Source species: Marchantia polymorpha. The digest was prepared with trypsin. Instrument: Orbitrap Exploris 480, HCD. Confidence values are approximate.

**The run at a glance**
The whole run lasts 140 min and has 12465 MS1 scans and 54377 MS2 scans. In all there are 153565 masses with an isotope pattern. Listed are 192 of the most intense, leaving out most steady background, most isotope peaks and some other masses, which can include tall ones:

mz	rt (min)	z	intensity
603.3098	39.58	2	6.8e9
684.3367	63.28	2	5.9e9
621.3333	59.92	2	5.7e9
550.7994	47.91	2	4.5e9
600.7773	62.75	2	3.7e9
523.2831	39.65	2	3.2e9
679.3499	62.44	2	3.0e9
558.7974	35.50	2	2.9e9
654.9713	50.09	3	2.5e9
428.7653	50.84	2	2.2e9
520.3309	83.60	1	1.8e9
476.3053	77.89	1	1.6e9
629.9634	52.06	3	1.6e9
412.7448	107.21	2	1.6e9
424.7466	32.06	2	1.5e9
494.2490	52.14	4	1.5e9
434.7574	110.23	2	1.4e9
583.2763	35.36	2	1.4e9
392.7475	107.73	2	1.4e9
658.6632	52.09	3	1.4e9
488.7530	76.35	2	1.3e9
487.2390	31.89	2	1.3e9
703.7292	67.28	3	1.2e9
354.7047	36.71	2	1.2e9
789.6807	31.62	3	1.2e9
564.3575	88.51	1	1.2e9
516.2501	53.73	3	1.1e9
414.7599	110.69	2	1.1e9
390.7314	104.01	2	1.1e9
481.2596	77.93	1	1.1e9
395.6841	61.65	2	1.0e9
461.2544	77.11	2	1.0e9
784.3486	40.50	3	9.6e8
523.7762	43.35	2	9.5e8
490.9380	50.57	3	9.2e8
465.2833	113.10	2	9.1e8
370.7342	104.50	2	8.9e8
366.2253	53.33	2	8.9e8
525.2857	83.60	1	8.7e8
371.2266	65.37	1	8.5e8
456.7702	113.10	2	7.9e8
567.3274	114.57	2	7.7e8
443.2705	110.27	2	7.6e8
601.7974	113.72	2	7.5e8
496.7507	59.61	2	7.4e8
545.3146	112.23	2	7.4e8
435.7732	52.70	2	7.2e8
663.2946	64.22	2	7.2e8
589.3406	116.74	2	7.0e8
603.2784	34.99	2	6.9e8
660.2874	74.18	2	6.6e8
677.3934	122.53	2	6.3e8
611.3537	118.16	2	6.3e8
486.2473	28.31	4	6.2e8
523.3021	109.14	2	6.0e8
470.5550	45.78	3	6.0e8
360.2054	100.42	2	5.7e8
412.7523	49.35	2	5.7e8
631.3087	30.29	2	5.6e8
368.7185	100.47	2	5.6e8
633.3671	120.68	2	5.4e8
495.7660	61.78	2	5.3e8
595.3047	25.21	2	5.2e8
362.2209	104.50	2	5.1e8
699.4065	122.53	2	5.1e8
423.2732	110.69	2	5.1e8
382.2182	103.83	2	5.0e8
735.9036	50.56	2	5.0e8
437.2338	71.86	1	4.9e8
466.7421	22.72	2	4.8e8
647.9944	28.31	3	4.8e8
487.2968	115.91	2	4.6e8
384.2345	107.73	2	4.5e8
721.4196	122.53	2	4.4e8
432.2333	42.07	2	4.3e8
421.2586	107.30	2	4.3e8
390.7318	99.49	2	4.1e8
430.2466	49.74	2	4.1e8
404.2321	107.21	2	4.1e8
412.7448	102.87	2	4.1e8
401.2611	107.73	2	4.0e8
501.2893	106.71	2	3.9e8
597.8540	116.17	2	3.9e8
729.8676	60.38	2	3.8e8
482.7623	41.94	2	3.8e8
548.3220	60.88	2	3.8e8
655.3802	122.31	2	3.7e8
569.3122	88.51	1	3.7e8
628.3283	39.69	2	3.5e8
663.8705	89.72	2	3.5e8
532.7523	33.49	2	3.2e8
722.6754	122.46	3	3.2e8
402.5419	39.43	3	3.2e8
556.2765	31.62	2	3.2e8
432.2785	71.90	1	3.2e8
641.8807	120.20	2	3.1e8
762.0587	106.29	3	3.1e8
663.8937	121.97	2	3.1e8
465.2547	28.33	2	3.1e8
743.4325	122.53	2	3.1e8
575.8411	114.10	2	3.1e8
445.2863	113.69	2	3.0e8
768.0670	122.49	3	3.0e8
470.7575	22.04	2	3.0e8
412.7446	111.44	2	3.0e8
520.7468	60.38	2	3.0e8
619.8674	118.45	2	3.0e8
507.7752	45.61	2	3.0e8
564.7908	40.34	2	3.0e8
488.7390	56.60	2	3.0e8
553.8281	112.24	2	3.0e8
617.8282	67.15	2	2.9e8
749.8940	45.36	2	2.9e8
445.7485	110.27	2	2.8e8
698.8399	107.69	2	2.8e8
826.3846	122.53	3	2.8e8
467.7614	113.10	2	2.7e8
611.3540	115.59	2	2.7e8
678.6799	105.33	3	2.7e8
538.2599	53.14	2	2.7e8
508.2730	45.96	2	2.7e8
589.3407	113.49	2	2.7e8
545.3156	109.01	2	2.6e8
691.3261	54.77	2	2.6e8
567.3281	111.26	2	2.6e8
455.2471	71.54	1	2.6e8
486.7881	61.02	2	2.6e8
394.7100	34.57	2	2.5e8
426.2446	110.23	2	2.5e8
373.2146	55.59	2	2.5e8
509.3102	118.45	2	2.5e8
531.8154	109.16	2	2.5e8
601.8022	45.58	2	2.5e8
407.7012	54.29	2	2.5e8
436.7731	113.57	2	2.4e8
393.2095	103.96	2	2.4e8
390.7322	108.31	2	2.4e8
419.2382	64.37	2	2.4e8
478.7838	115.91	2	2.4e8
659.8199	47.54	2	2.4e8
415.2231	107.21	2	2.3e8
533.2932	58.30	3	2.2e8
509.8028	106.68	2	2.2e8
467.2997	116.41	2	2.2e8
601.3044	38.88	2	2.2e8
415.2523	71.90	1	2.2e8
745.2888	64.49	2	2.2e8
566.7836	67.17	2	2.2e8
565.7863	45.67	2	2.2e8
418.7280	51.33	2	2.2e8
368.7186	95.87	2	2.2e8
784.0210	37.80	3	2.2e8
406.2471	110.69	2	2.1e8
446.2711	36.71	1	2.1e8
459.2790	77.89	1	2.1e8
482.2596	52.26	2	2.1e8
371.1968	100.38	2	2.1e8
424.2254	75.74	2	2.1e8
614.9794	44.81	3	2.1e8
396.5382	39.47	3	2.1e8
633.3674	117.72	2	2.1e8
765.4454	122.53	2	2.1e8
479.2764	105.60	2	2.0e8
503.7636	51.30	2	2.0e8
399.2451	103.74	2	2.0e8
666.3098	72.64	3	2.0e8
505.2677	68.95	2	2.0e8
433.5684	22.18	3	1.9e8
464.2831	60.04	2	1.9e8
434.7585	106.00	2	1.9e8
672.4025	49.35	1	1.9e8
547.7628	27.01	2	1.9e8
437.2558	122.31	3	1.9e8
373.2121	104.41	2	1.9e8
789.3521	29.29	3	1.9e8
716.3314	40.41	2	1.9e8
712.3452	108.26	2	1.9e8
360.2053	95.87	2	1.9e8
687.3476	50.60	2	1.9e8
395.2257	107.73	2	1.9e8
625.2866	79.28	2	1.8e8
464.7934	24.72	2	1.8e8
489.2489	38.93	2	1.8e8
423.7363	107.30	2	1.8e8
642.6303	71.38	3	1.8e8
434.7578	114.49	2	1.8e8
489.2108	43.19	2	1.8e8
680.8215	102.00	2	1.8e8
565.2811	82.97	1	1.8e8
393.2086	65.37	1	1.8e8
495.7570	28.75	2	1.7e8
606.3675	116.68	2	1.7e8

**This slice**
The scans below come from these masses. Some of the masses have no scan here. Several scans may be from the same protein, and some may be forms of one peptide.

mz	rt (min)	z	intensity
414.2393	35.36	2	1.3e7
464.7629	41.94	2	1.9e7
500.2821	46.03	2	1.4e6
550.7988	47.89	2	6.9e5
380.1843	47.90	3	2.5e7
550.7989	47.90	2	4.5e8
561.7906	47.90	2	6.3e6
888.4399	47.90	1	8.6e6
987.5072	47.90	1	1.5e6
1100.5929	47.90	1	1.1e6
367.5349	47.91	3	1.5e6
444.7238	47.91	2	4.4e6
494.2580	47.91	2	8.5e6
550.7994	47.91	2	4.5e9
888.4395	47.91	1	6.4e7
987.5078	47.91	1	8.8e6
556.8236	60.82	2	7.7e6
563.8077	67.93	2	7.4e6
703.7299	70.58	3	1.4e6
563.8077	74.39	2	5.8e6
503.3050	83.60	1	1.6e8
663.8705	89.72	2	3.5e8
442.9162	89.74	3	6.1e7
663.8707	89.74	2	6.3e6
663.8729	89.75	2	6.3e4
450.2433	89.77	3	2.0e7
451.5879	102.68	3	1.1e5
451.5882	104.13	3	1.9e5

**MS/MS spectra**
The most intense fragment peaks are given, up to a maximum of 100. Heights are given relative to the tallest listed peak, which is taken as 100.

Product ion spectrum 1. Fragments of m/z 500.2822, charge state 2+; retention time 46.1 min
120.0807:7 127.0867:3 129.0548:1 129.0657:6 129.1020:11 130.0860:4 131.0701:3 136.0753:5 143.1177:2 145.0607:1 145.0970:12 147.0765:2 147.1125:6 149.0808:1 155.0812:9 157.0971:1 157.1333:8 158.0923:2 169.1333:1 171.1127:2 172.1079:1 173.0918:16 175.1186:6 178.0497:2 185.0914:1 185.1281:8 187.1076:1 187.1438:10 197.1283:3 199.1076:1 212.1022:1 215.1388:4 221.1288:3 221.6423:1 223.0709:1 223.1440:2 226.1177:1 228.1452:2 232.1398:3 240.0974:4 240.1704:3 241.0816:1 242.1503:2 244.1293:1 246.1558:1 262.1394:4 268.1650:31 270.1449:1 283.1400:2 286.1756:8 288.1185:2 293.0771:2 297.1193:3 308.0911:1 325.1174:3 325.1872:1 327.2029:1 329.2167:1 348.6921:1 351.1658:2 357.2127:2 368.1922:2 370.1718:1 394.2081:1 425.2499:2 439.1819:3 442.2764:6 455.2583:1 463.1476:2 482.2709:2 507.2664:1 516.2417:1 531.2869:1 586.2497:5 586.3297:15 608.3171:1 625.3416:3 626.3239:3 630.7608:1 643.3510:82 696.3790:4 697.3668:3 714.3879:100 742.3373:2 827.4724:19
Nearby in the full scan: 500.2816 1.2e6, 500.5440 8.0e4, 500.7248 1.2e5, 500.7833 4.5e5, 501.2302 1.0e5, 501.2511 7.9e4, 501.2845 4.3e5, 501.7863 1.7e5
Possible peptides:
1) ATIAGSGPLGR: near certain
Source protein: Dihydrolipoamide acetyltransferase component of pyruvate dehydrogenase complex (AXG93_2190s1000, A0A176WGC8)
Peak identities:
m/z 714.3879: y8
m/z 643.3510: y7
m/z 268.1650: b3-H2O
m/z 827.4724: y9
m/z 173.0918: b2
m/z 586.3297: y6
m/z 145.0970: a2
m/z 187.1438: int TI-CO
m/z 155.0812: b2-H2O
m/z 185.1281: int IA
m/z 157.1333: int IA-CO
m/z 286.1756: b3
m/z 442.2764: y4
m/z 175.1186: y1
m/z 129.0657: int AG
m/z 215.1388: int TI
m/z 696.3790: y8-H2O
m/z 625.3416: y7-H2O
m/z 232.1398: y2
m/z 626.3239: y7-NH3
m/z 197.1283: int TI-H2O
m/z 697.3668: y8-NH3
m/z 482.2709: y5-NH3
m/z 143.1177: int LG-CO
m/z 171.1127: int LG
m/z 158.0923: y1-NH3
m/z 242.1503: int IAG
m/z 357.2127: b4
m/z 425.2499: y4-NH3
m/z 348.6921: y8-H2O++
m/z 145.0607: int GS
m/z 325.1872: int GPLG
m/z 329.2167: a4

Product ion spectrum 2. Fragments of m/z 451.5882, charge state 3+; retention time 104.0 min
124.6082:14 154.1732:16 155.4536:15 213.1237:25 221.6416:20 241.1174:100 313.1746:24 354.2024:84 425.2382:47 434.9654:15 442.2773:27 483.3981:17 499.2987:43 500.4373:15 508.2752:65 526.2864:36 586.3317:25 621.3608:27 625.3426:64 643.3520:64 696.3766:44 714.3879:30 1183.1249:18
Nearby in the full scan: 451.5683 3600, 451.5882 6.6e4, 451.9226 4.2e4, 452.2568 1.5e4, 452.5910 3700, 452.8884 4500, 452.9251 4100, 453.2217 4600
Relative to scan 1, this peptide measures about 353.19 Da heavier. Shared peaks include that scan's y4, y6, y7 and y8. Moved by the same mass: that scan's b2 to 526.2864 (b5 here).
Possible peptides:
1) (+26.02)-VDLATIAGSGPLGR: very likely
Source protein: Dihydrolipoamide acetyltransferase component of pyruvate dehydrogenase complex (AXG93_2190s1000, A0A176WGC8)
Peak identities:
m/z 241.1174: b2
m/z 354.2024: b3
m/z 508.2752: b5-H2O
m/z 625.3426: y7-H2O
m/z 643.3520: y7
m/z 425.2382: b4
m/z 696.3766: y8-H2O
m/z 499.2987: y5
m/z 526.2864: b5
m/z 714.3879: y8
m/z 621.3608: b6-H2O
m/z 442.2773: y4
m/z 586.3317: y6
m/z 213.1237: a2
m/z 313.1746: y7-H2O++
m/z 221.6416: y4++

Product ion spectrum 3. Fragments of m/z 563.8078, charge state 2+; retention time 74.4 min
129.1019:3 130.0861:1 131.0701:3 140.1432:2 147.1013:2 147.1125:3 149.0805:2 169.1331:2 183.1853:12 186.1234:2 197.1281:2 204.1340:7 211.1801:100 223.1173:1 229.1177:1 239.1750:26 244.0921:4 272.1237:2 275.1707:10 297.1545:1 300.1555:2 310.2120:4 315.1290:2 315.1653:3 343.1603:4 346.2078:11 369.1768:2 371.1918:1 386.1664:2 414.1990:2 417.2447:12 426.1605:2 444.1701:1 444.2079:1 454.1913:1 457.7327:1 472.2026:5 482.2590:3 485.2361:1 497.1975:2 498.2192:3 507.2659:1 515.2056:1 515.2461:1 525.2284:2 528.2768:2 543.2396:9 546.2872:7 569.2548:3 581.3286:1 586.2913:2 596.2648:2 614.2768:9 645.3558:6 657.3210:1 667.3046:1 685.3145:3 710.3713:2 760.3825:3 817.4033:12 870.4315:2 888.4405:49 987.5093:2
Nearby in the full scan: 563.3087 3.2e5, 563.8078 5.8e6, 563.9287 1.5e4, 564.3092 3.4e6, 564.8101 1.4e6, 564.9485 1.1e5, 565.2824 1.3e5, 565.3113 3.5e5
Possible peptides:
1) (+26.02)-IVAGDVEAAAGK: very likely
Source protein: Dihydrolipoamide acetyltransferase component of pyruvate dehydrogenase complex (AXG93_2190s1000, A0A176WGC8)
Peak identities:
m/z 211.1801: a2
m/z 888.4405: y10
m/z 239.1750: b2
m/z 817.4033: y9
m/z 417.2447: y5
m/z 346.2078: y4
m/z 275.1707: y3
m/z 546.2872: y6
m/z 204.1340: y2
m/z 645.3558: y7
m/z 343.1603: int VAGD
m/z 310.2120: b3
m/z 244.0921: int AGD
m/z 482.2590: b5
m/z 129.1019: y1-H2O
m/z 147.1125: y1
m/z 760.3825: y8
m/z 300.1555: int VEA
m/z 186.1234: y2-H2O
m/z 272.1237: int GDV
m/z 987.5093: y11
m/z 870.4315: y10-H2O
m/z 528.2768: y6-H2O
m/z 710.3713: b7
m/z 130.0861: y1-NH3
m/z 581.3286: b6
m/z 371.1918: int VEAA
m/z 229.1177: int VE

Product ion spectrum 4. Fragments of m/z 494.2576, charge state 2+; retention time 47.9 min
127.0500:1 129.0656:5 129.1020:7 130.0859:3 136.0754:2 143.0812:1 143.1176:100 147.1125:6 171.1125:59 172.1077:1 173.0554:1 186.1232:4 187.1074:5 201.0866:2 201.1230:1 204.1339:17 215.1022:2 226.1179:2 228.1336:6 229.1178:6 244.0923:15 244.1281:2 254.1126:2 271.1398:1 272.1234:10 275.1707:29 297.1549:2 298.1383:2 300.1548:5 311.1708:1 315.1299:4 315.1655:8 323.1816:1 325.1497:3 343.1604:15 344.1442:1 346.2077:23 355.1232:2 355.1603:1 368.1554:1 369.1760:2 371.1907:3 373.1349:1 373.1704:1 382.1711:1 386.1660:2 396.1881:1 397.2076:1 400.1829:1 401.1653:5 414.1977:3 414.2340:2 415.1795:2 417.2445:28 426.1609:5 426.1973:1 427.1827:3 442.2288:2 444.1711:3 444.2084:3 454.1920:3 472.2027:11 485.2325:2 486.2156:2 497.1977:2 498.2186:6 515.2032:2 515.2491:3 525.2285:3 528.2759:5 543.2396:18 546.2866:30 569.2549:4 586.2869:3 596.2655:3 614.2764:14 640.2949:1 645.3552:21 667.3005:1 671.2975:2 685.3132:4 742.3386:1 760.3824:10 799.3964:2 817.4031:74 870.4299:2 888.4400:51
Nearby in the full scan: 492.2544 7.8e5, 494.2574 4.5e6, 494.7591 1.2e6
Relative to scan 3, the neutral mass is about 139.10 Da lighter. Shared peaks include scan 3's y3, y4, y5, y6, y7, y8, y9 and y10. Shifted by that mass: that scan's b3 to 171.1125 (b2 here), b5 to 343.1604 (b4 here), b6 to 442.2288 (b5 here).
Possible peptides:
1) VAGDVEAAAGK: near certain
Source protein: Dihydrolipoamide acetyltransferase component of pyruvate dehydrogenase complex (AXG93_2190s1000, A0A176WGC8)
Peak identities:
m/z 143.1176: a2
m/z 817.4031: y9
m/z 171.1125: b2
m/z 888.4400: y10
m/z 546.2866: y6
m/z 275.1707: y3
m/z 417.2445: y5
m/z 346.2077: y4
m/z 645.3552: y7
m/z 204.1339: y2
m/z 244.0923: int AGD
m/z 343.1604: b4
m/z 760.3824: y8
m/z 272.1234: int GDV
m/z 315.1655: a4
m/z 129.1020: y1-H2O
m/z 228.1336: b3
m/z 229.1178: int VE
m/z 147.1125: y1
m/z 300.1548: int VEA
m/z 129.0656: int AG
m/z 528.2759: y6-H2O
m/z 401.1653: int GDVE
m/z 187.1074: y2-NH3
m/z 186.1232: y2-H2O
m/z 371.1907: int VEAA
m/z 325.1497: b4-H2O
m/z 130.0859: y1-NH3
m/z 442.2288: b5
m/z 799.3964: y9-H2O
m/z 414.2340: a5
m/z 415.1795: int DVEA
m/z 215.1022: int DV
m/z 201.0866: int EA
m/z 870.4299: y10-H2O
m/z 344.1442: int DVE
m/z 173.0554: int GD
m/z 201.1230: int VE-CO
m/z 143.0812: int AA
m/z 271.1398: int AAAG
m/z 323.1816: y7++

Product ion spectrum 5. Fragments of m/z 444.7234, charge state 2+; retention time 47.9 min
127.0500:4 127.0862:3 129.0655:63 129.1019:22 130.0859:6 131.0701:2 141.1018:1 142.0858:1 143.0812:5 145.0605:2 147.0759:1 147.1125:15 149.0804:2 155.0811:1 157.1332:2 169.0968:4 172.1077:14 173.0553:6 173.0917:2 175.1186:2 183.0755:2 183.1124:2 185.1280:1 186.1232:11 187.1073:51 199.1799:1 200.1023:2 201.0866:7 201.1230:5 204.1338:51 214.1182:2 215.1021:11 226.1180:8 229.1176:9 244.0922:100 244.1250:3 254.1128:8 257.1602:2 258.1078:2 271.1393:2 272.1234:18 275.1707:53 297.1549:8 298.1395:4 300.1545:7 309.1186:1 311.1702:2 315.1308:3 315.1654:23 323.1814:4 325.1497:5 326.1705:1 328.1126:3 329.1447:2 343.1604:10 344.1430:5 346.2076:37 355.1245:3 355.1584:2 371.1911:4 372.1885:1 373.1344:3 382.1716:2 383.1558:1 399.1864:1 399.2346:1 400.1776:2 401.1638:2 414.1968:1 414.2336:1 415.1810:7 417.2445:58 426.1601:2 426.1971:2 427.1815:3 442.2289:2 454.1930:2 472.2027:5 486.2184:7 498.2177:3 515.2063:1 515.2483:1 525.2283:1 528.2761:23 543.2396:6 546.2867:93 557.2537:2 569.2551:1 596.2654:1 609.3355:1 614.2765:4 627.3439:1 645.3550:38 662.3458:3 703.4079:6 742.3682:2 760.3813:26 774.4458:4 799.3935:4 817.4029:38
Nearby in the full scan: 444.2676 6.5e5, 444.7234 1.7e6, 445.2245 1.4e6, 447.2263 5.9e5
Against scan 4, this peptide measures about 99.07 Da lighter. The two peak together, so the shorter may have broken off the longer in the ion source. Shared peaks include scan 4's y3, y4, y5, y6, y7, y7++, y8 and y9. Moved by the same mass: scan 4's b3 to 129.0655 (b2 here), b4 to 244.0922 (b3 here), b5 to 343.1604 (b4 here).
Possible peptides:
1) AGDVEAAAGK: near certain
Source protein: Dihydrolipoamide acetyltransferase component of pyruvate dehydrogenase complex (AXG93_2190s1000, A0A176WGC8)
Peak identities:
m/z 244.0922: b3
m/z 546.2867: y6
m/z 129.0655: b2
m/z 417.2445: y5
m/z 275.1707: y3
m/z 204.1338: y2
m/z 187.1073: y2-NH3
m/z 645.3550: y7
m/z 817.4029: y9
m/z 346.2076: y4
m/z 760.3813: y8
m/z 528.2761: y6-H2O
m/z 315.1654: a4
m/z 129.1019: y1-H2O
m/z 272.1234: int GDV
m/z 147.1125: y1
m/z 186.1232: y2-H2O
m/z 215.1021: int DV
m/z 343.1604: b4
m/z 229.1176: int VE
m/z 201.0866: int EA
m/z 300.1545: int VEA
m/z 415.1810: int DVEA
m/z 543.2396: b6
m/z 173.0553: int GD
m/z 130.0859: y1-NH3
m/z 344.1430: int DVE
m/z 201.1230: int VE-CO
m/z 325.1497: b4-H2O
m/z 472.2027: b5
m/z 143.0812: int AA
m/z 799.3935: y9-H2O
m/z 323.1814: y7++
m/z 371.1911: int VEAA
m/z 614.2765: b7
m/z 401.1638: int GDVE
m/z 454.1930: b5-H2O
m/z 257.1602: y3-H2O
m/z 145.0605: int GD-CO
m/z 214.1182: int AAA
m/z 183.0755: int EA-H2O
m/z 271.1393: int AAAG
m/z 200.1023: int AAG
m/z 173.0917: int EA-CO
m/z 742.3682: y8-H2O
m/z 525.2283: b6-H2O
m/z 515.2483: a6
m/z 596.2654: b7-H2O
m/z 627.3439: y7-H2O

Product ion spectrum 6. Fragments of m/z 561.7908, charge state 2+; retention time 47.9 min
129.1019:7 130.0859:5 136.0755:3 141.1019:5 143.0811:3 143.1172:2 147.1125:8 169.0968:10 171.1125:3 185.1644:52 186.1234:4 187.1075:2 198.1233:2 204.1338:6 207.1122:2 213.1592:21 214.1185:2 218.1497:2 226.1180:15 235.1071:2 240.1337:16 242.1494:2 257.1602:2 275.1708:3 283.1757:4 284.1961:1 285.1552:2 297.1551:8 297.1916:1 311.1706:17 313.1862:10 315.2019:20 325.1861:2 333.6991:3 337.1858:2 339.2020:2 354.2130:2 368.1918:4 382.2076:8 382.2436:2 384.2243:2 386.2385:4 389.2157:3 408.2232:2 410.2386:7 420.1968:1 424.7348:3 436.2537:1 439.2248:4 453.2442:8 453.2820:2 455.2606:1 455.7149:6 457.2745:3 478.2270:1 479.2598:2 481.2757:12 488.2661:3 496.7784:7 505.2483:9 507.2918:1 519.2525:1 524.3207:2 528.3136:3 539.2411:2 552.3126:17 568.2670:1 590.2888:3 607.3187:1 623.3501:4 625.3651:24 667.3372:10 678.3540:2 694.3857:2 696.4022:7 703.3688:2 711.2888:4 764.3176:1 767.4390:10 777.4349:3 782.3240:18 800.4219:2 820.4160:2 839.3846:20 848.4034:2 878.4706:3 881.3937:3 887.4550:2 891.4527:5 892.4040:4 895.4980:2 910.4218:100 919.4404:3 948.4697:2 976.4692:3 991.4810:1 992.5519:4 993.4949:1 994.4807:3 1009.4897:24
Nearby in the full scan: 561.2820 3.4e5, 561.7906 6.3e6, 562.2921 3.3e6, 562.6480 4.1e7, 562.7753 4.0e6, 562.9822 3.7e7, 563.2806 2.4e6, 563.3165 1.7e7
Possible peptides: no peptide assigned

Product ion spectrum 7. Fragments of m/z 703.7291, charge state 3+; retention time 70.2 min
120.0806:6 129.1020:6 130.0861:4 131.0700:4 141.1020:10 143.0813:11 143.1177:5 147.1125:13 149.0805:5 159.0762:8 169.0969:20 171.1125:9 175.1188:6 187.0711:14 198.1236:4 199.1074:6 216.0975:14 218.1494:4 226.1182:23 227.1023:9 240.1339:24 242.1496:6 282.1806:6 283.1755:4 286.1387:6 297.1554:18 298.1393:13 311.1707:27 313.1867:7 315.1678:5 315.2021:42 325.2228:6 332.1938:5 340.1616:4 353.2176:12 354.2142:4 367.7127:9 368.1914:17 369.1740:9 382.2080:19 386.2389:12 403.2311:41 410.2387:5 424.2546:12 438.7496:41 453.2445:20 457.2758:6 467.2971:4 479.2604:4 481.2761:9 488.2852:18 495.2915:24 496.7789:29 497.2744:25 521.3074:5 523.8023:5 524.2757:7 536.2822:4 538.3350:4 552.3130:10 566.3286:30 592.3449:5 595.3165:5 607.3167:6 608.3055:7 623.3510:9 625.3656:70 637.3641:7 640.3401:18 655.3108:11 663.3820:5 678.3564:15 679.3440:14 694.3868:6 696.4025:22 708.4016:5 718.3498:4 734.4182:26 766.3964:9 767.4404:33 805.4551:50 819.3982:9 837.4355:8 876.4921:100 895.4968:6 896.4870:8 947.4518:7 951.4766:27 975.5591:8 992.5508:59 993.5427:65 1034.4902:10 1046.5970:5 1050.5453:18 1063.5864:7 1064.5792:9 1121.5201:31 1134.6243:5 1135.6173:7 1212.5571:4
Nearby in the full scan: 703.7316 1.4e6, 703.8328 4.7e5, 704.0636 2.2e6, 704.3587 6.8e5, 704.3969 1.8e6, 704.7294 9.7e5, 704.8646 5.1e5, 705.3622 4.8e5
Possible peptides:
1) APAIAAAPAAAVAAPQAAPAAAPAK: near certain
Source protein: Dihydrolipoamide acetyltransferase component of pyruvate dehydrogenase complex (AXG93_2190s1000, A0A176WGC8)
Peak identities:
m/z 876.4921: b11
m/z 625.3656: y7
m/z 992.5508: y11
m/z 805.4551: b10
m/z 315.2021: y3
m/z 767.4404: y9
m/z 566.3286: b7
m/z 496.7789: y11++
m/z 311.1707: int AAAP
m/z 734.4182: b9
m/z 240.1339: b3
m/z 495.2915: b6
m/z 226.1182: int PQ
m/z 696.4025: y8
m/z 169.0969: b2
m/z 297.1554: int APQ
m/z 368.1914: int AAPQ
m/z 147.1125: y1
m/z 386.2389: y4
m/z 424.2546: b5
m/z 353.2176: b4
m/z 141.1020: a2
m/z 481.2761: int PAAAVA
m/z 171.1125: int AV
m/z 975.5591: b12
m/z 1063.5864: y12
m/z 313.1867: y7++
m/z 129.1020: y1-H2O
m/z 457.2758: y5
m/z 895.4968: y10
m/z 325.2228: a4
m/z 242.1496: int AAV
m/z 282.1806: int PAI
m/z 410.2387: int PAAAV
m/z 1046.5970: b13
m/z 663.3820: b8
m/z 1134.6243: y13
m/z 143.1177: int AV-CO
m/z 467.2971: a6
m/z 538.3350: a7
m/z 479.2604: int PAAAPA
m/z 130.0861: y1-NH3
m/z 536.2822: int PQAAPA
m/z 198.1236: int PQ-CO
m/z 218.1494: y2
Likely co-fragmented peptide: AASQVNAYEDLVK, charge 2, m/z 704.36; its peaks: b2 143.0813, y6 766.3964, y7 837.4355, y8 951.4766, y9 1050.5453

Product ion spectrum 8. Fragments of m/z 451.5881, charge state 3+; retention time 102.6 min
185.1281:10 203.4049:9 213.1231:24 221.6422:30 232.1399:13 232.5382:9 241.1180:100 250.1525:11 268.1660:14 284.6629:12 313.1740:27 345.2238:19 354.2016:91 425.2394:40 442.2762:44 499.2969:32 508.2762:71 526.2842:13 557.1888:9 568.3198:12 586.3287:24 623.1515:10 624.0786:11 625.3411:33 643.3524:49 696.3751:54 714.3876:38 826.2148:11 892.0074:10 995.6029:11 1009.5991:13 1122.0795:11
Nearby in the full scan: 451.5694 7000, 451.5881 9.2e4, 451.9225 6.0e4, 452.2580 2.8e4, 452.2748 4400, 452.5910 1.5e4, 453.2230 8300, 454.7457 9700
Same precursor as scan 2. Recurring here: that scan's b4, b5, y4, y4++, y5, y6, y7 and y8.
Possible peptides:
1) (+26.02)-VDLATIAGSGPLGR: very likely
Source protein: Dihydrolipoamide acetyltransferase component of pyruvate dehydrogenase complex (AXG93_2190s1000, A0A176WGC8)
Peak identities:
m/z 241.1180: b2
m/z 354.2016: b3
m/z 508.2762: b5-H2O
m/z 696.3751: y8-H2O
m/z 643.3524: y7
m/z 442.2762: y4
m/z 425.2394: b4
m/z 714.3876: y8
m/z 625.3411: y7-H2O
m/z 499.2969: y5
m/z 221.6422: y4++
m/z 313.1740: y7-H2O++
m/z 586.3287: y6
m/z 213.1231: a2
m/z 345.2238: y3
m/z 268.1660: int GPL
m/z 526.2842: b5
m/z 232.1399: y2
m/z 284.6629: y6-H2O++
m/z 568.3198: y6-H2O
m/z 250.1525: y5++
m/z 185.1281: int LA

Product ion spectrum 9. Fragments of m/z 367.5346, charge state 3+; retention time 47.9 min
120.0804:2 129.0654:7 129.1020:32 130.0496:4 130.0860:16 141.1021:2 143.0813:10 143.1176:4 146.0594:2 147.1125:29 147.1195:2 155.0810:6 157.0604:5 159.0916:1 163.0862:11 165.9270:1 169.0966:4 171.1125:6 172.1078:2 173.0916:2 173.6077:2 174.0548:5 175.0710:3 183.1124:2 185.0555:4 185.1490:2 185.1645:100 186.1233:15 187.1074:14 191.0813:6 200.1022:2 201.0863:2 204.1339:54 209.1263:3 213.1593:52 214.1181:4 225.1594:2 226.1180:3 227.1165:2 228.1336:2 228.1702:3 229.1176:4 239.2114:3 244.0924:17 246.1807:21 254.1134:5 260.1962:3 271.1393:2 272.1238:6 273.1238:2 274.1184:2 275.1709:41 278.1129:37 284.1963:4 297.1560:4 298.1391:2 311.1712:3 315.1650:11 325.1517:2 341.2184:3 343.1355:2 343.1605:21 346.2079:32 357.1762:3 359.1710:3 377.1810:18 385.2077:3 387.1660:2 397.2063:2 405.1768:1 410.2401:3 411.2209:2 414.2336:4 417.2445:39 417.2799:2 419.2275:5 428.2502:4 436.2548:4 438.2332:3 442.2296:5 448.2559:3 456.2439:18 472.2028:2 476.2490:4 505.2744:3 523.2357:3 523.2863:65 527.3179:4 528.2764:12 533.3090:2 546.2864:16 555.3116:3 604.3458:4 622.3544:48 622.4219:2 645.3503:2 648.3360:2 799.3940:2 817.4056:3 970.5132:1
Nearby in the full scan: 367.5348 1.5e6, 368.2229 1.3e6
Relative to scan 3, this peptide measures about 26.02 Da lighter. Recurring here: that scan's y1, y2, y3, y4, y5, y6, y7 and y9. Moved by the same mass: scan 3's b2 to 213.1593, b3 to 284.1963, b5 to 456.2439, b6 to 555.3116.
Possible peptides:
1) IVAGDVEAAAGK: near certain
Source protein: Dihydrolipoamide acetyltransferase component of pyruvate dehydrogenase complex (AXG93_2190s1000, A0A176WGC8)
Peak identities:
m/z 185.1645: a2
m/z 204.1339: y2
m/z 213.1593: b2
m/z 275.1709: y3
m/z 417.2445: y5
m/z 129.1020: y1-H2O
m/z 346.2079: y4
m/z 147.1125: y1
m/z 343.1605: int VAGD
m/z 456.2439: b5
m/z 244.0924: int AGD
m/z 546.2864: y6
m/z 130.0860: y1-NH3
m/z 186.1233: y2-H2O
m/z 187.1074: y2-NH3
m/z 528.2764: y6-H2O
m/z 143.0813: int AA
m/z 129.0654: int AG
m/z 272.1238: int GDV
m/z 171.1125: int VA
m/z 284.1963: b3
m/z 428.2502: a5
m/z 229.1176: int VE
m/z 214.1181: int AAA
m/z 143.1176: int VA-CO
m/z 527.3179: a6
m/z 817.4056: y9
m/z 555.3116: b6
m/z 209.1263: y5++
m/z 438.2332: b5-H2O
m/z 341.2184: b4
m/z 228.1336: int VAG
m/z 173.6077: y4++
m/z 201.0863: int EA
m/z 271.1393: int AAAG
m/z 200.1022: int AAG
m/z 173.0916: int EA-CO
m/z 799.3940: y9-H2O
m/z 645.3503: y7

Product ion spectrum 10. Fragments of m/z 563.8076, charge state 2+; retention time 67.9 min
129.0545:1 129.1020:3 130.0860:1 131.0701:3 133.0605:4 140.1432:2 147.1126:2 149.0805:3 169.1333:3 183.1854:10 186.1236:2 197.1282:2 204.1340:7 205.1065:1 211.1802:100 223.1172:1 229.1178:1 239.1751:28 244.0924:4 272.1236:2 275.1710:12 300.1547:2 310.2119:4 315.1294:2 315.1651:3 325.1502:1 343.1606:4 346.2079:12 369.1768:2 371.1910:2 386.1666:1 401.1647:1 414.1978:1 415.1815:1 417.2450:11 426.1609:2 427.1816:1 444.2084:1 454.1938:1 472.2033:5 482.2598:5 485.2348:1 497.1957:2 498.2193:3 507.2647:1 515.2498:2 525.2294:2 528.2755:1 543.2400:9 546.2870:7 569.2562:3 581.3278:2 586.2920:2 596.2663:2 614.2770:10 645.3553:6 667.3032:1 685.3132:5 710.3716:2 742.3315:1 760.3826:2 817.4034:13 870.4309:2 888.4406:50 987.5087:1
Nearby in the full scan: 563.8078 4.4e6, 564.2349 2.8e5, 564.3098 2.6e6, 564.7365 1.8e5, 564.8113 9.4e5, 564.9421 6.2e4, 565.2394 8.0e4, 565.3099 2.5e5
The same precursor as scan 3, but 7 min earlier. Recurring here: that scan's y4, y5, y6, y7, y8, y9, y10 and y11.
Possible peptides:
1) (+26.02)-IVAGDVEAAAGK: very likely
Source protein: Dihydrolipoamide acetyltransferase component of pyruvate dehydrogenase complex (AXG93_2190s1000, A0A176WGC8)
Peak identities:
m/z 211.1802: a2
m/z 888.4406: y10
m/z 239.1751: b2
m/z 817.4034: y9
m/z 275.1710: y3
m/z 346.2079: y4
m/z 417.2450: y5
m/z 546.2870: y6
m/z 204.1340: y2
m/z 645.3553: y7
m/z 482.2598: b5
m/z 244.0924: int AGD
m/z 310.2119: b3
m/z 343.1606: int VAGD
m/z 129.1020: y1-H2O
m/z 147.1126: y1
m/z 760.3826: y8
m/z 272.1236: int GDV
m/z 186.1236: y2-H2O
m/z 710.3716: b7
m/z 300.1547: int VEA
m/z 870.4309: y10-H2O
m/z 581.3278: b6
m/z 371.1910: int VEAA
m/z 987.5087: y11
m/z 229.1178: int VE
m/z 130.0860: y1-NH3
m/z 401.1647: int GDVE
m/z 528.2755: y6-H2O
m/z 415.1815: int DVEA

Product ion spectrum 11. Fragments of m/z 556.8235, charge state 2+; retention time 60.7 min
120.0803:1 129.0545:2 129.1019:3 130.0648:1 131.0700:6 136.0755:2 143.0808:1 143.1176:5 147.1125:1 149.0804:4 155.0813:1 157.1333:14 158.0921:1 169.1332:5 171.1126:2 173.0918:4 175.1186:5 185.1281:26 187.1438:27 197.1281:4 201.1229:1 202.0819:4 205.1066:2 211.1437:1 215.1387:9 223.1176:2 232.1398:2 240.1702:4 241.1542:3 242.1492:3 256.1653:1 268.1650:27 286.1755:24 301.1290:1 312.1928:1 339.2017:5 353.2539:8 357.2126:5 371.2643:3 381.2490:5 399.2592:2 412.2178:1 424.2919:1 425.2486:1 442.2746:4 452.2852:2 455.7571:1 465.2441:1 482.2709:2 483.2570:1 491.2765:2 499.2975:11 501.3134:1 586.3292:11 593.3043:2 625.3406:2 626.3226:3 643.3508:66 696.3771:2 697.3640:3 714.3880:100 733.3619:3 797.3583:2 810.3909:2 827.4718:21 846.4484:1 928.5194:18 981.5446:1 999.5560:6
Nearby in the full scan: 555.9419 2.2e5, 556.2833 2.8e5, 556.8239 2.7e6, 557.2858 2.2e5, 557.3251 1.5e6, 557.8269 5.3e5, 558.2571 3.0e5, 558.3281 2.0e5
Compared with scan 1, the neutral mass is about 113.08 Da heavier. Shared peaks include scan 1's y1, y2, y4, y6, y7, y8 and y9. Moved by the same mass: scan 1's b2 to 286.1755 (b3 here), b3 to 399.2592 (b4 here).
Possible peptides:
1) LATIAGSGPLGR: near certain
Source protein: Dihydrolipoamide acetyltransferase component of pyruvate dehydrogenase complex (AXG93_2190s1000, A0A176WGC8)
Peak identities:
m/z 714.3880: y8
m/z 643.3508: y7
m/z 268.1650: b3-H2O
m/z 187.1438: int TI-CO
m/z 185.1281: b2
m/z 286.1755: b3
m/z 827.4718: y9
m/z 928.5194: y10
m/z 157.1333: a2
m/z 586.3292: y6
m/z 499.2975: y5
m/z 215.1387: int TI
m/z 999.5560: y11
m/z 381.2490: b4-H2O
m/z 175.1186: y1
m/z 357.2126: int ATIA
m/z 143.1176: int LG-CO
m/z 442.2746: y4
m/z 202.0819: int GSG
m/z 173.0918: int AT
m/z 197.1281: int TI-H2O
m/z 371.2643: a4
m/z 242.1492: int IAG
m/z 626.3226: y7-NH3
m/z 697.3640: y8-NH3
m/z 696.3771: y8-H2O
m/z 491.2765: y11-H2O++
m/z 232.1398: y2
m/z 452.2852: b5-H2O
m/z 625.3406: y7-H2O
m/z 399.2592: b4
m/z 171.1126: int LG
m/z 482.2709: y5-NH3
m/z 211.1437: int PL
m/z 155.0813: int GP
m/z 425.2486: y4-NH3
m/z 158.0921: y1-NH3
m/z 455.7571: y10-H2O++
m/z 981.5446: y11-H2O

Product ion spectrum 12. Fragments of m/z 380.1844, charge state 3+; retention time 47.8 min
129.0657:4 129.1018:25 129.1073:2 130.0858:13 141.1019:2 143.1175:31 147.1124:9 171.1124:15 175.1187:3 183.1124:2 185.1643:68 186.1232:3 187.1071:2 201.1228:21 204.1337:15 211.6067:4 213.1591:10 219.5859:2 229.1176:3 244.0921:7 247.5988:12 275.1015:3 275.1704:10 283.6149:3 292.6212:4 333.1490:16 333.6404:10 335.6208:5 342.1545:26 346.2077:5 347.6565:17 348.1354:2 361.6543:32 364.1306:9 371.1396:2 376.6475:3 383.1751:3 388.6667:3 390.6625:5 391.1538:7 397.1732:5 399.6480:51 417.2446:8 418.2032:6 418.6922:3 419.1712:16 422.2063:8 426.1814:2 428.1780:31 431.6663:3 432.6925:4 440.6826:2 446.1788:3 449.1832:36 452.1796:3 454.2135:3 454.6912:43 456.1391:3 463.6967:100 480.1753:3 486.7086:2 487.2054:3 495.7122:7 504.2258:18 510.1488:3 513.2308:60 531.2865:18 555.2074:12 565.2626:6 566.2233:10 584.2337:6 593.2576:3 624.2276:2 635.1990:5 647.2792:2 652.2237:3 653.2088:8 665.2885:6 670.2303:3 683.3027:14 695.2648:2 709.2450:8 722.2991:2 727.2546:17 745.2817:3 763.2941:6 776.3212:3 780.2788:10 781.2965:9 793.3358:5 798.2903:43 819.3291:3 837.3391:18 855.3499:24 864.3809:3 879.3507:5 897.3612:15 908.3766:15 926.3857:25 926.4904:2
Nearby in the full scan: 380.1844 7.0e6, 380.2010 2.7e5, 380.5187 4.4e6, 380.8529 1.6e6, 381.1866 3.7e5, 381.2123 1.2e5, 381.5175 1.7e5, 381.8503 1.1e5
Relative to scan 9, the neutral mass is about 37.95 Da heavier. Shared peaks include scan 9's b2, y1, y2, y3, y4 and y5. Shifted by that mass: that scan's y6 to 584.2337, y7 to 683.3027, y9 to 855.3499.
Possible peptides:
1) IVAGDVEAAAGK + a calcium ion in place of two protons (+37.947 Da) (site open): very likely
Source protein: Dihydrolipoamide acetyltransferase component of pyruvate dehydrogenase complex (AXG93_2190s1000, A0A176WGC8)
Peak identities:
m/z 463.6967: y10++
m/z 185.1643: a2
m/z 513.2308: y11++
m/z 454.6912: y10-H2O++
m/z 143.1175: int VA-CO
m/z 428.1780: y9++
m/z 342.1545: y7++
m/z 926.3857: y10
m/z 129.1018: y1-H2O
m/z 855.3499: y9
m/z 504.2258: y11-H2O++
m/z 837.3391: y9-H2O
m/z 333.1490: y7-H2O++
m/z 419.1712: y9-H2O++
m/z 204.1337: y2
m/z 908.3766: y10-H2O
m/z 171.1124: int VA
m/z 683.3027: y7
m/z 130.0858: y1-NH3
m/z 333.6404: y7-NH3++
m/z 275.1704: y3
m/z 213.1591: b2
m/z 566.2233: y6-H2O
m/z 147.1124: y1
m/z 781.2965: y8-NH3
m/z 417.2446: y5
m/z 391.1538: y8-NH3++
m/z 244.0921: int AGD
m/z 584.2337: y6
m/z 665.2885: y7-H2O
m/z 346.2077: y4
m/z 793.3358: b8
m/z 390.6625: y8-H2O++
m/z 292.6212: y6++
m/z 129.0657: int AG
m/z 864.3809: b9
m/z 186.1232: y2-H2O
m/z 283.6149: y6-H2O++
m/z 722.2991: b7
m/z 187.1071: y2-NH3

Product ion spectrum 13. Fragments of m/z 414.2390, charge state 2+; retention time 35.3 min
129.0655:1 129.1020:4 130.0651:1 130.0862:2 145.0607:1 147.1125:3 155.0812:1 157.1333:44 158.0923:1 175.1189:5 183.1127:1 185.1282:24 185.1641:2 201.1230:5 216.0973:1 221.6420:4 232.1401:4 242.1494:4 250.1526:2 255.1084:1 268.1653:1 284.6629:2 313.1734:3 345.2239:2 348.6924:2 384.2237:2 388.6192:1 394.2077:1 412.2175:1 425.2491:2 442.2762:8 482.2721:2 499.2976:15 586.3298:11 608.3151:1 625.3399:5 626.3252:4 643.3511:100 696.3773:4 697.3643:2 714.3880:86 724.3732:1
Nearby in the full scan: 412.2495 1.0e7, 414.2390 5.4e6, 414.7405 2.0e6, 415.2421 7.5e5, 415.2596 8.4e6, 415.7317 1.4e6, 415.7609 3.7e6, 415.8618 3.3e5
Relative to scan 1, this peptide measures about 172.09 Da lighter. Shared peaks include that scan's y1, y2, y4, y6, y7 and y8. Moved by the same mass: that scan's b4 to 185.1282 (b2 here).
Possible peptides:
1) IAGSGPLGR: near certain
Source protein: Dihydrolipoamide acetyltransferase component of pyruvate dehydrogenase complex (AXG93_2190s1000, A0A176WGC8)
Peak identities:
m/z 643.3511: y7
m/z 714.3880: y8
m/z 157.1333: a2
m/z 185.1282: b2
m/z 499.2976: y5
m/z 586.3298: y6
m/z 442.2762: y4
m/z 175.1189: y1
m/z 625.3399: y7-H2O
m/z 242.1494: b3
m/z 232.1401: y2
m/z 626.3252: y7-NH3
m/z 221.6420: y4++
m/z 696.3773: y8-H2O
m/z 313.1734: y7-H2O++
m/z 482.2721: y5-NH3
m/z 425.2491: y4-NH3
m/z 348.6924: y8-H2O++
m/z 697.3643: y8-NH3
m/z 345.2239: y3
m/z 284.6629: y6-H2O++
m/z 250.1526: y5++
m/z 129.0655: int AG
m/z 145.0607: int GS
m/z 155.0812: int GP
m/z 216.0973: int AGS
m/z 268.1653: int GPL
m/z 158.0923: y1-NH3

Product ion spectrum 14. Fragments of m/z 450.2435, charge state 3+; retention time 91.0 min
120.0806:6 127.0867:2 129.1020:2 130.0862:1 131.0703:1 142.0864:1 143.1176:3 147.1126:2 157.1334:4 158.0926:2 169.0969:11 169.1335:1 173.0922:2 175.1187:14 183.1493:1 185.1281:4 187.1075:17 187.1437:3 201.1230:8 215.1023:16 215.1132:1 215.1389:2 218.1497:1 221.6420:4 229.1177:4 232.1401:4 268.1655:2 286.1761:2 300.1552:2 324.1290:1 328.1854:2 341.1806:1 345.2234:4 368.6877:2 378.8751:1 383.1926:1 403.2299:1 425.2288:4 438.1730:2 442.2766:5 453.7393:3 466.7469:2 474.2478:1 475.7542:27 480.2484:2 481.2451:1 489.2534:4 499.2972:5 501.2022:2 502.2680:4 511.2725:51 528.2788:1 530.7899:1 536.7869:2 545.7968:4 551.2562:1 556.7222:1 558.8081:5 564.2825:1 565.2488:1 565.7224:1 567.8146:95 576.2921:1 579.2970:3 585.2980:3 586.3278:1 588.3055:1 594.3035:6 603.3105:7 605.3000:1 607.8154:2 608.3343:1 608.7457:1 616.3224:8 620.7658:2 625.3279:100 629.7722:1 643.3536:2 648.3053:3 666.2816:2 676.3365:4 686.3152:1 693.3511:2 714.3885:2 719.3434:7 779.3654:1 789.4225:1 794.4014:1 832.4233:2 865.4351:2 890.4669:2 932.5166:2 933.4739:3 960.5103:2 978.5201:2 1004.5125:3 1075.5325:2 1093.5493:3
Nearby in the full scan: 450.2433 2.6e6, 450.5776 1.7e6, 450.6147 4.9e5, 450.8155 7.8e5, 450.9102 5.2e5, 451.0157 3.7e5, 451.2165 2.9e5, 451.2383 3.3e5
Possible peptides: not identified

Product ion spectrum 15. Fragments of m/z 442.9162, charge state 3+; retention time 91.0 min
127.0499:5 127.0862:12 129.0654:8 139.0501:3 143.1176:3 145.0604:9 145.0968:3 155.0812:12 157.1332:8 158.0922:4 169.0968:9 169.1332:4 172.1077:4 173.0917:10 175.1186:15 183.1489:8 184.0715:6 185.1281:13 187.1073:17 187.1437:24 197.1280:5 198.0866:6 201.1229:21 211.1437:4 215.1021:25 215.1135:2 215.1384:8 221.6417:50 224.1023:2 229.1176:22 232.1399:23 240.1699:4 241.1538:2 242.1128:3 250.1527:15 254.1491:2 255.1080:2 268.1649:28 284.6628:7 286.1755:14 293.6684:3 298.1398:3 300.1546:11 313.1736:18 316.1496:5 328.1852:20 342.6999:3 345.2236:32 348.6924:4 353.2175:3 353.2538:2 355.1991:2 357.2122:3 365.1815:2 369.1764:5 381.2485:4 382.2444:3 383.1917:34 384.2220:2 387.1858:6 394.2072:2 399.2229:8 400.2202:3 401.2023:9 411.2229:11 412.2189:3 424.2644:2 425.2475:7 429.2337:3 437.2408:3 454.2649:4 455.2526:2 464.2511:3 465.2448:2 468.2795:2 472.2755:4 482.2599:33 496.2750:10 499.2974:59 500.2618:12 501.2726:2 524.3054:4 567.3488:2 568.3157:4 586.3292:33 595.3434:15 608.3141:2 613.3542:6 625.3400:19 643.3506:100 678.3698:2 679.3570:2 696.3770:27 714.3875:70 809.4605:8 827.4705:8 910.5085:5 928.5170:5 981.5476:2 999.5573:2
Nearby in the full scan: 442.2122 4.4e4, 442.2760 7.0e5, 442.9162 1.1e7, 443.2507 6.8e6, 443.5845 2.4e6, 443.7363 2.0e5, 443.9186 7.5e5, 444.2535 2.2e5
Against scan 8, the neutral mass is about 26.02 Da lighter. The peaks in common include that scan's y2, y3, y4++, y5, y5++, y6, y7 and y8. Moved by the same mass: that scan's b2 to 215.1021, b3 to 328.1852, b4 to 399.2229.
Possible peptides:
1) VDLATIAGSGPLGR: near certain
Source protein: Dihydrolipoamide acetyltransferase component of pyruvate dehydrogenase complex (AXG93_2190s1000, A0A176WGC8)
Peak identities:
m/z 643.3506: y7
m/z 714.3875: y8
m/z 499.2974: y5
m/z 221.6417: y4++
m/z 586.3292: y6
m/z 482.2599: b5-H2O
m/z 345.2236: y3
m/z 268.1649: int GPL
m/z 696.3770: y8-H2O
m/z 215.1021: b2
m/z 187.1437: int TI-CO
m/z 232.1399: y2
m/z 229.1176: int DL
m/z 201.1229: int DL-CO
m/z 328.1852: b3
m/z 625.3400: y7-H2O
m/z 313.1736: y7-H2O++
m/z 187.1073: a2
m/z 250.1527: y5++
m/z 175.1186: y1
m/z 595.3434: b6-H2O
m/z 286.1755: int LAT
m/z 185.1281: int LA
m/z 155.0812: int GP
m/z 127.0862: int GP-CO
m/z 300.1546: int DLA
m/z 173.0917: int AT
m/z 145.0604: int GS
m/z 401.2023: int DLAT
m/z 183.1489: int PL-CO
m/z 157.1332: int LA-CO
m/z 827.4705: y9
m/z 399.2229: b4
m/z 129.0654: int AG
m/z 215.1384: int TI
m/z 809.4605: y9-H2O
m/z 284.6628: y6-H2O++
m/z 425.2475: y4-NH3
m/z 613.3542: b6
m/z 197.1280: int TI-H2O
m/z 928.5170: y10
m/z 910.5085: y10-H2O
m/z 127.0499: int GS-H2O
m/z 211.1437: int PL
m/z 348.6924: y8-H2O++
m/z 158.0922: y1-NH3
m/z 568.3157: y6-H2O
m/z 293.6684: y6++
m/z 357.2122: int ATIA
m/z 437.2408: prec-NH3+++
m/z 145.0968: int AT-CO
m/z 242.1128: int SGP
m/z 999.5573: y11
m/z 981.5476: y11-H2O
m/z 215.1135: y2-NH3
m/z 424.2644: y4-H2O
m/z 224.1023: int SGP-H2O
m/z 355.1991: int SGPL

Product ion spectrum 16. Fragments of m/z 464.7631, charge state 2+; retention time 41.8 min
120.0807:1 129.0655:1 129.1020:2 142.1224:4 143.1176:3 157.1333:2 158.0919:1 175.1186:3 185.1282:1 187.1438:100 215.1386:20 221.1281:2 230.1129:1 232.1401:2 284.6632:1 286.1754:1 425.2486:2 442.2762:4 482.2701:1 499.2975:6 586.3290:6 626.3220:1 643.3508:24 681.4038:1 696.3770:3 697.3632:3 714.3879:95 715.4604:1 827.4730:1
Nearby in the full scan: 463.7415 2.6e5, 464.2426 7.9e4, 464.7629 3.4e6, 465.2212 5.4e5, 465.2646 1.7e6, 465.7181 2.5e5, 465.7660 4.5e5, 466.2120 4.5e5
Compared with scan 1, the neutral mass is about 71.04 Da lighter. The peaks in common include scan 1's y1, y2, y4, y6, y7, y8 and y9. Moved by the same mass: scan 1's b3 to 215.1386 (b2 here), b4 to 286.1754 (b3 here).
Possible peptides:
1) TIAGSGPLGR: near certain
Source protein: Dihydrolipoamide acetyltransferase component of pyruvate dehydrogenase complex (AXG93_2190s1000, A0A176WGC8)
Peak identities:
m/z 187.1438: a2
m/z 714.3879: y8
m/z 643.3508: y7
m/z 215.1386: b2
m/z 499.2975: y5
m/z 586.3290: y6
m/z 442.2762: y4
m/z 175.1186: y1
m/z 696.3770: y8-H2O
m/z 697.3632: y8-NH3
m/z 232.1401: y2
m/z 425.2486: y4-NH3
m/z 157.1333: int IA-CO
m/z 286.1754: b3
m/z 284.6632: y6-H2O++
m/z 482.2701: y5-NH3
m/z 185.1282: int IA
m/z 129.0655: int AG
m/z 158.0919: y1-NH3
m/z 827.4730: y9
m/z 626.3220: y7-NH3

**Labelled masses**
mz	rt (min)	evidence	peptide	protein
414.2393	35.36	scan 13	IAGSGPLGR	Dihydrolipoamide acetyltransferase component of pyruvate dehydrogenase complex (A0A176WGC8)
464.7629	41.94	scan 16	TIAGSGPLGR	Dihydrolipoamide acetyltransferase component of pyruvate dehydrogenase complex (A0A176WGC8)
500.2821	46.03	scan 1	ATIAGSGPLGR	Dihydrolipoamide acetyltransferase component of pyruvate dehydrogenase complex (A0A176WGC8)
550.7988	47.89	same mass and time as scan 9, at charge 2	IVAGDVEAAAGK	Dihydrolipoamide acetyltransferase component of pyruvate dehydrogenase complex (A0A176WGC8)
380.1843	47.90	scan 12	IVAGDVEAAAGK, carrying a calcium ion in place of two protons (+37.947 Da) at an undetermined site	Dihydrolipoamide acetyltransferase component of pyruvate dehydrogenase complex (A0A176WGC8)
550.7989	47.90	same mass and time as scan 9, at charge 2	IVAGDVEAAAGK	Dihydrolipoamide acetyltransferase component of pyruvate dehydrogenase complex (A0A176WGC8)
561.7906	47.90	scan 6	unknown	-
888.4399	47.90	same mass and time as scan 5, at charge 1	AGDVEAAAGK	Dihydrolipoamide acetyltransferase component of pyruvate dehydrogenase complex (A0A176WGC8)
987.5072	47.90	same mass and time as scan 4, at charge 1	VAGDVEAAAGK	Dihydrolipoamide acetyltransferase component of pyruvate dehydrogenase complex (A0A176WGC8)
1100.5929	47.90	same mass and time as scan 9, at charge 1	IVAGDVEAAAGK	Dihydrolipoamide acetyltransferase component of pyruvate dehydrogenase complex (A0A176WGC8)
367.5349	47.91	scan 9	IVAGDVEAAAGK	Dihydrolipoamide acetyltransferase component of pyruvate dehydrogenase complex (A0A176WGC8)
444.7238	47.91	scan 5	AGDVEAAAGK	Dihydrolipoamide acetyltransferase component of pyruvate dehydrogenase complex (A0A176WGC8)
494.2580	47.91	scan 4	VAGDVEAAAGK	Dihydrolipoamide acetyltransferase component of pyruvate dehydrogenase complex (A0A176WGC8)
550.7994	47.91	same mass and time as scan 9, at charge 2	IVAGDVEAAAGK	Dihydrolipoamide acetyltransferase component of pyruvate dehydrogenase complex (A0A176WGC8)
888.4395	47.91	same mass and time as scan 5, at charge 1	AGDVEAAAGK	Dihydrolipoamide acetyltransferase component of pyruvate dehydrogenase complex (A0A176WGC8)
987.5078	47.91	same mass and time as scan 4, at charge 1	VAGDVEAAAGK	Dihydrolipoamide acetyltransferase component of pyruvate dehydrogenase complex (A0A176WGC8)
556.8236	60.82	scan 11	LATIAGSGPLGR	Dihydrolipoamide acetyltransferase component of pyruvate dehydrogenase complex (A0A176WGC8)
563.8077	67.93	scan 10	(+26.02)-IVAGDVEAAAGK	Dihydrolipoamide acetyltransferase component of pyruvate dehydrogenase complex (A0A176WGC8)
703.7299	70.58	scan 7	APAIAAAPAAAVAAPQAAPAAAPAK	Dihydrolipoamide acetyltransferase component of pyruvate dehydrogenase complex (A0A176WGC8)
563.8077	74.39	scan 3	(+26.02)-IVAGDVEAAAGK	Dihydrolipoamide acetyltransferase component of pyruvate dehydrogenase complex (A0A176WGC8)
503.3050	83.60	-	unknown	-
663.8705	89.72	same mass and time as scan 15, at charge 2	VDLATIAGSGPLGR	Dihydrolipoamide acetyltransferase component of pyruvate dehydrogenase complex (A0A176WGC8)
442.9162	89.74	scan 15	VDLATIAGSGPLGR	Dihydrolipoamide acetyltransferase component of pyruvate dehydrogenase complex (A0A176WGC8)
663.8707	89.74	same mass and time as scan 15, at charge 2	VDLATIAGSGPLGR	Dihydrolipoamide acetyltransferase component of pyruvate dehydrogenase complex (A0A176WGC8)
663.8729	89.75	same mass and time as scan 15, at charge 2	VDLATIAGSGPLGR	Dihydrolipoamide acetyltransferase component of pyruvate dehydrogenase complex (A0A176WGC8)
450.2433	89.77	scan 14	unknown	-
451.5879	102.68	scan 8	(+26.02)-VDLATIAGSGPLGR	Dihydrolipoamide acetyltransferase component of pyruvate dehydrogenase complex (A0A176WGC8)
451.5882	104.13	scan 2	(+26.02)-VDLATIAGSGPLGR	Dihydrolipoamide acetyltransferase component of pyruvate dehydrogenase complex (A0A176WGC8)

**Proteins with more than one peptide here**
- Scans 1, 2, 3, 4, 5, 7, 8, 9, 10, 11, 12, 13, 15 and 16: 9 peptides of Dihydrolipoamide acetyltransferase component of pyruvate dehydrogenase complex (AXG93_2190s1000, A0A176WGC8). These scans cover residues 229-279 of its 514 residues.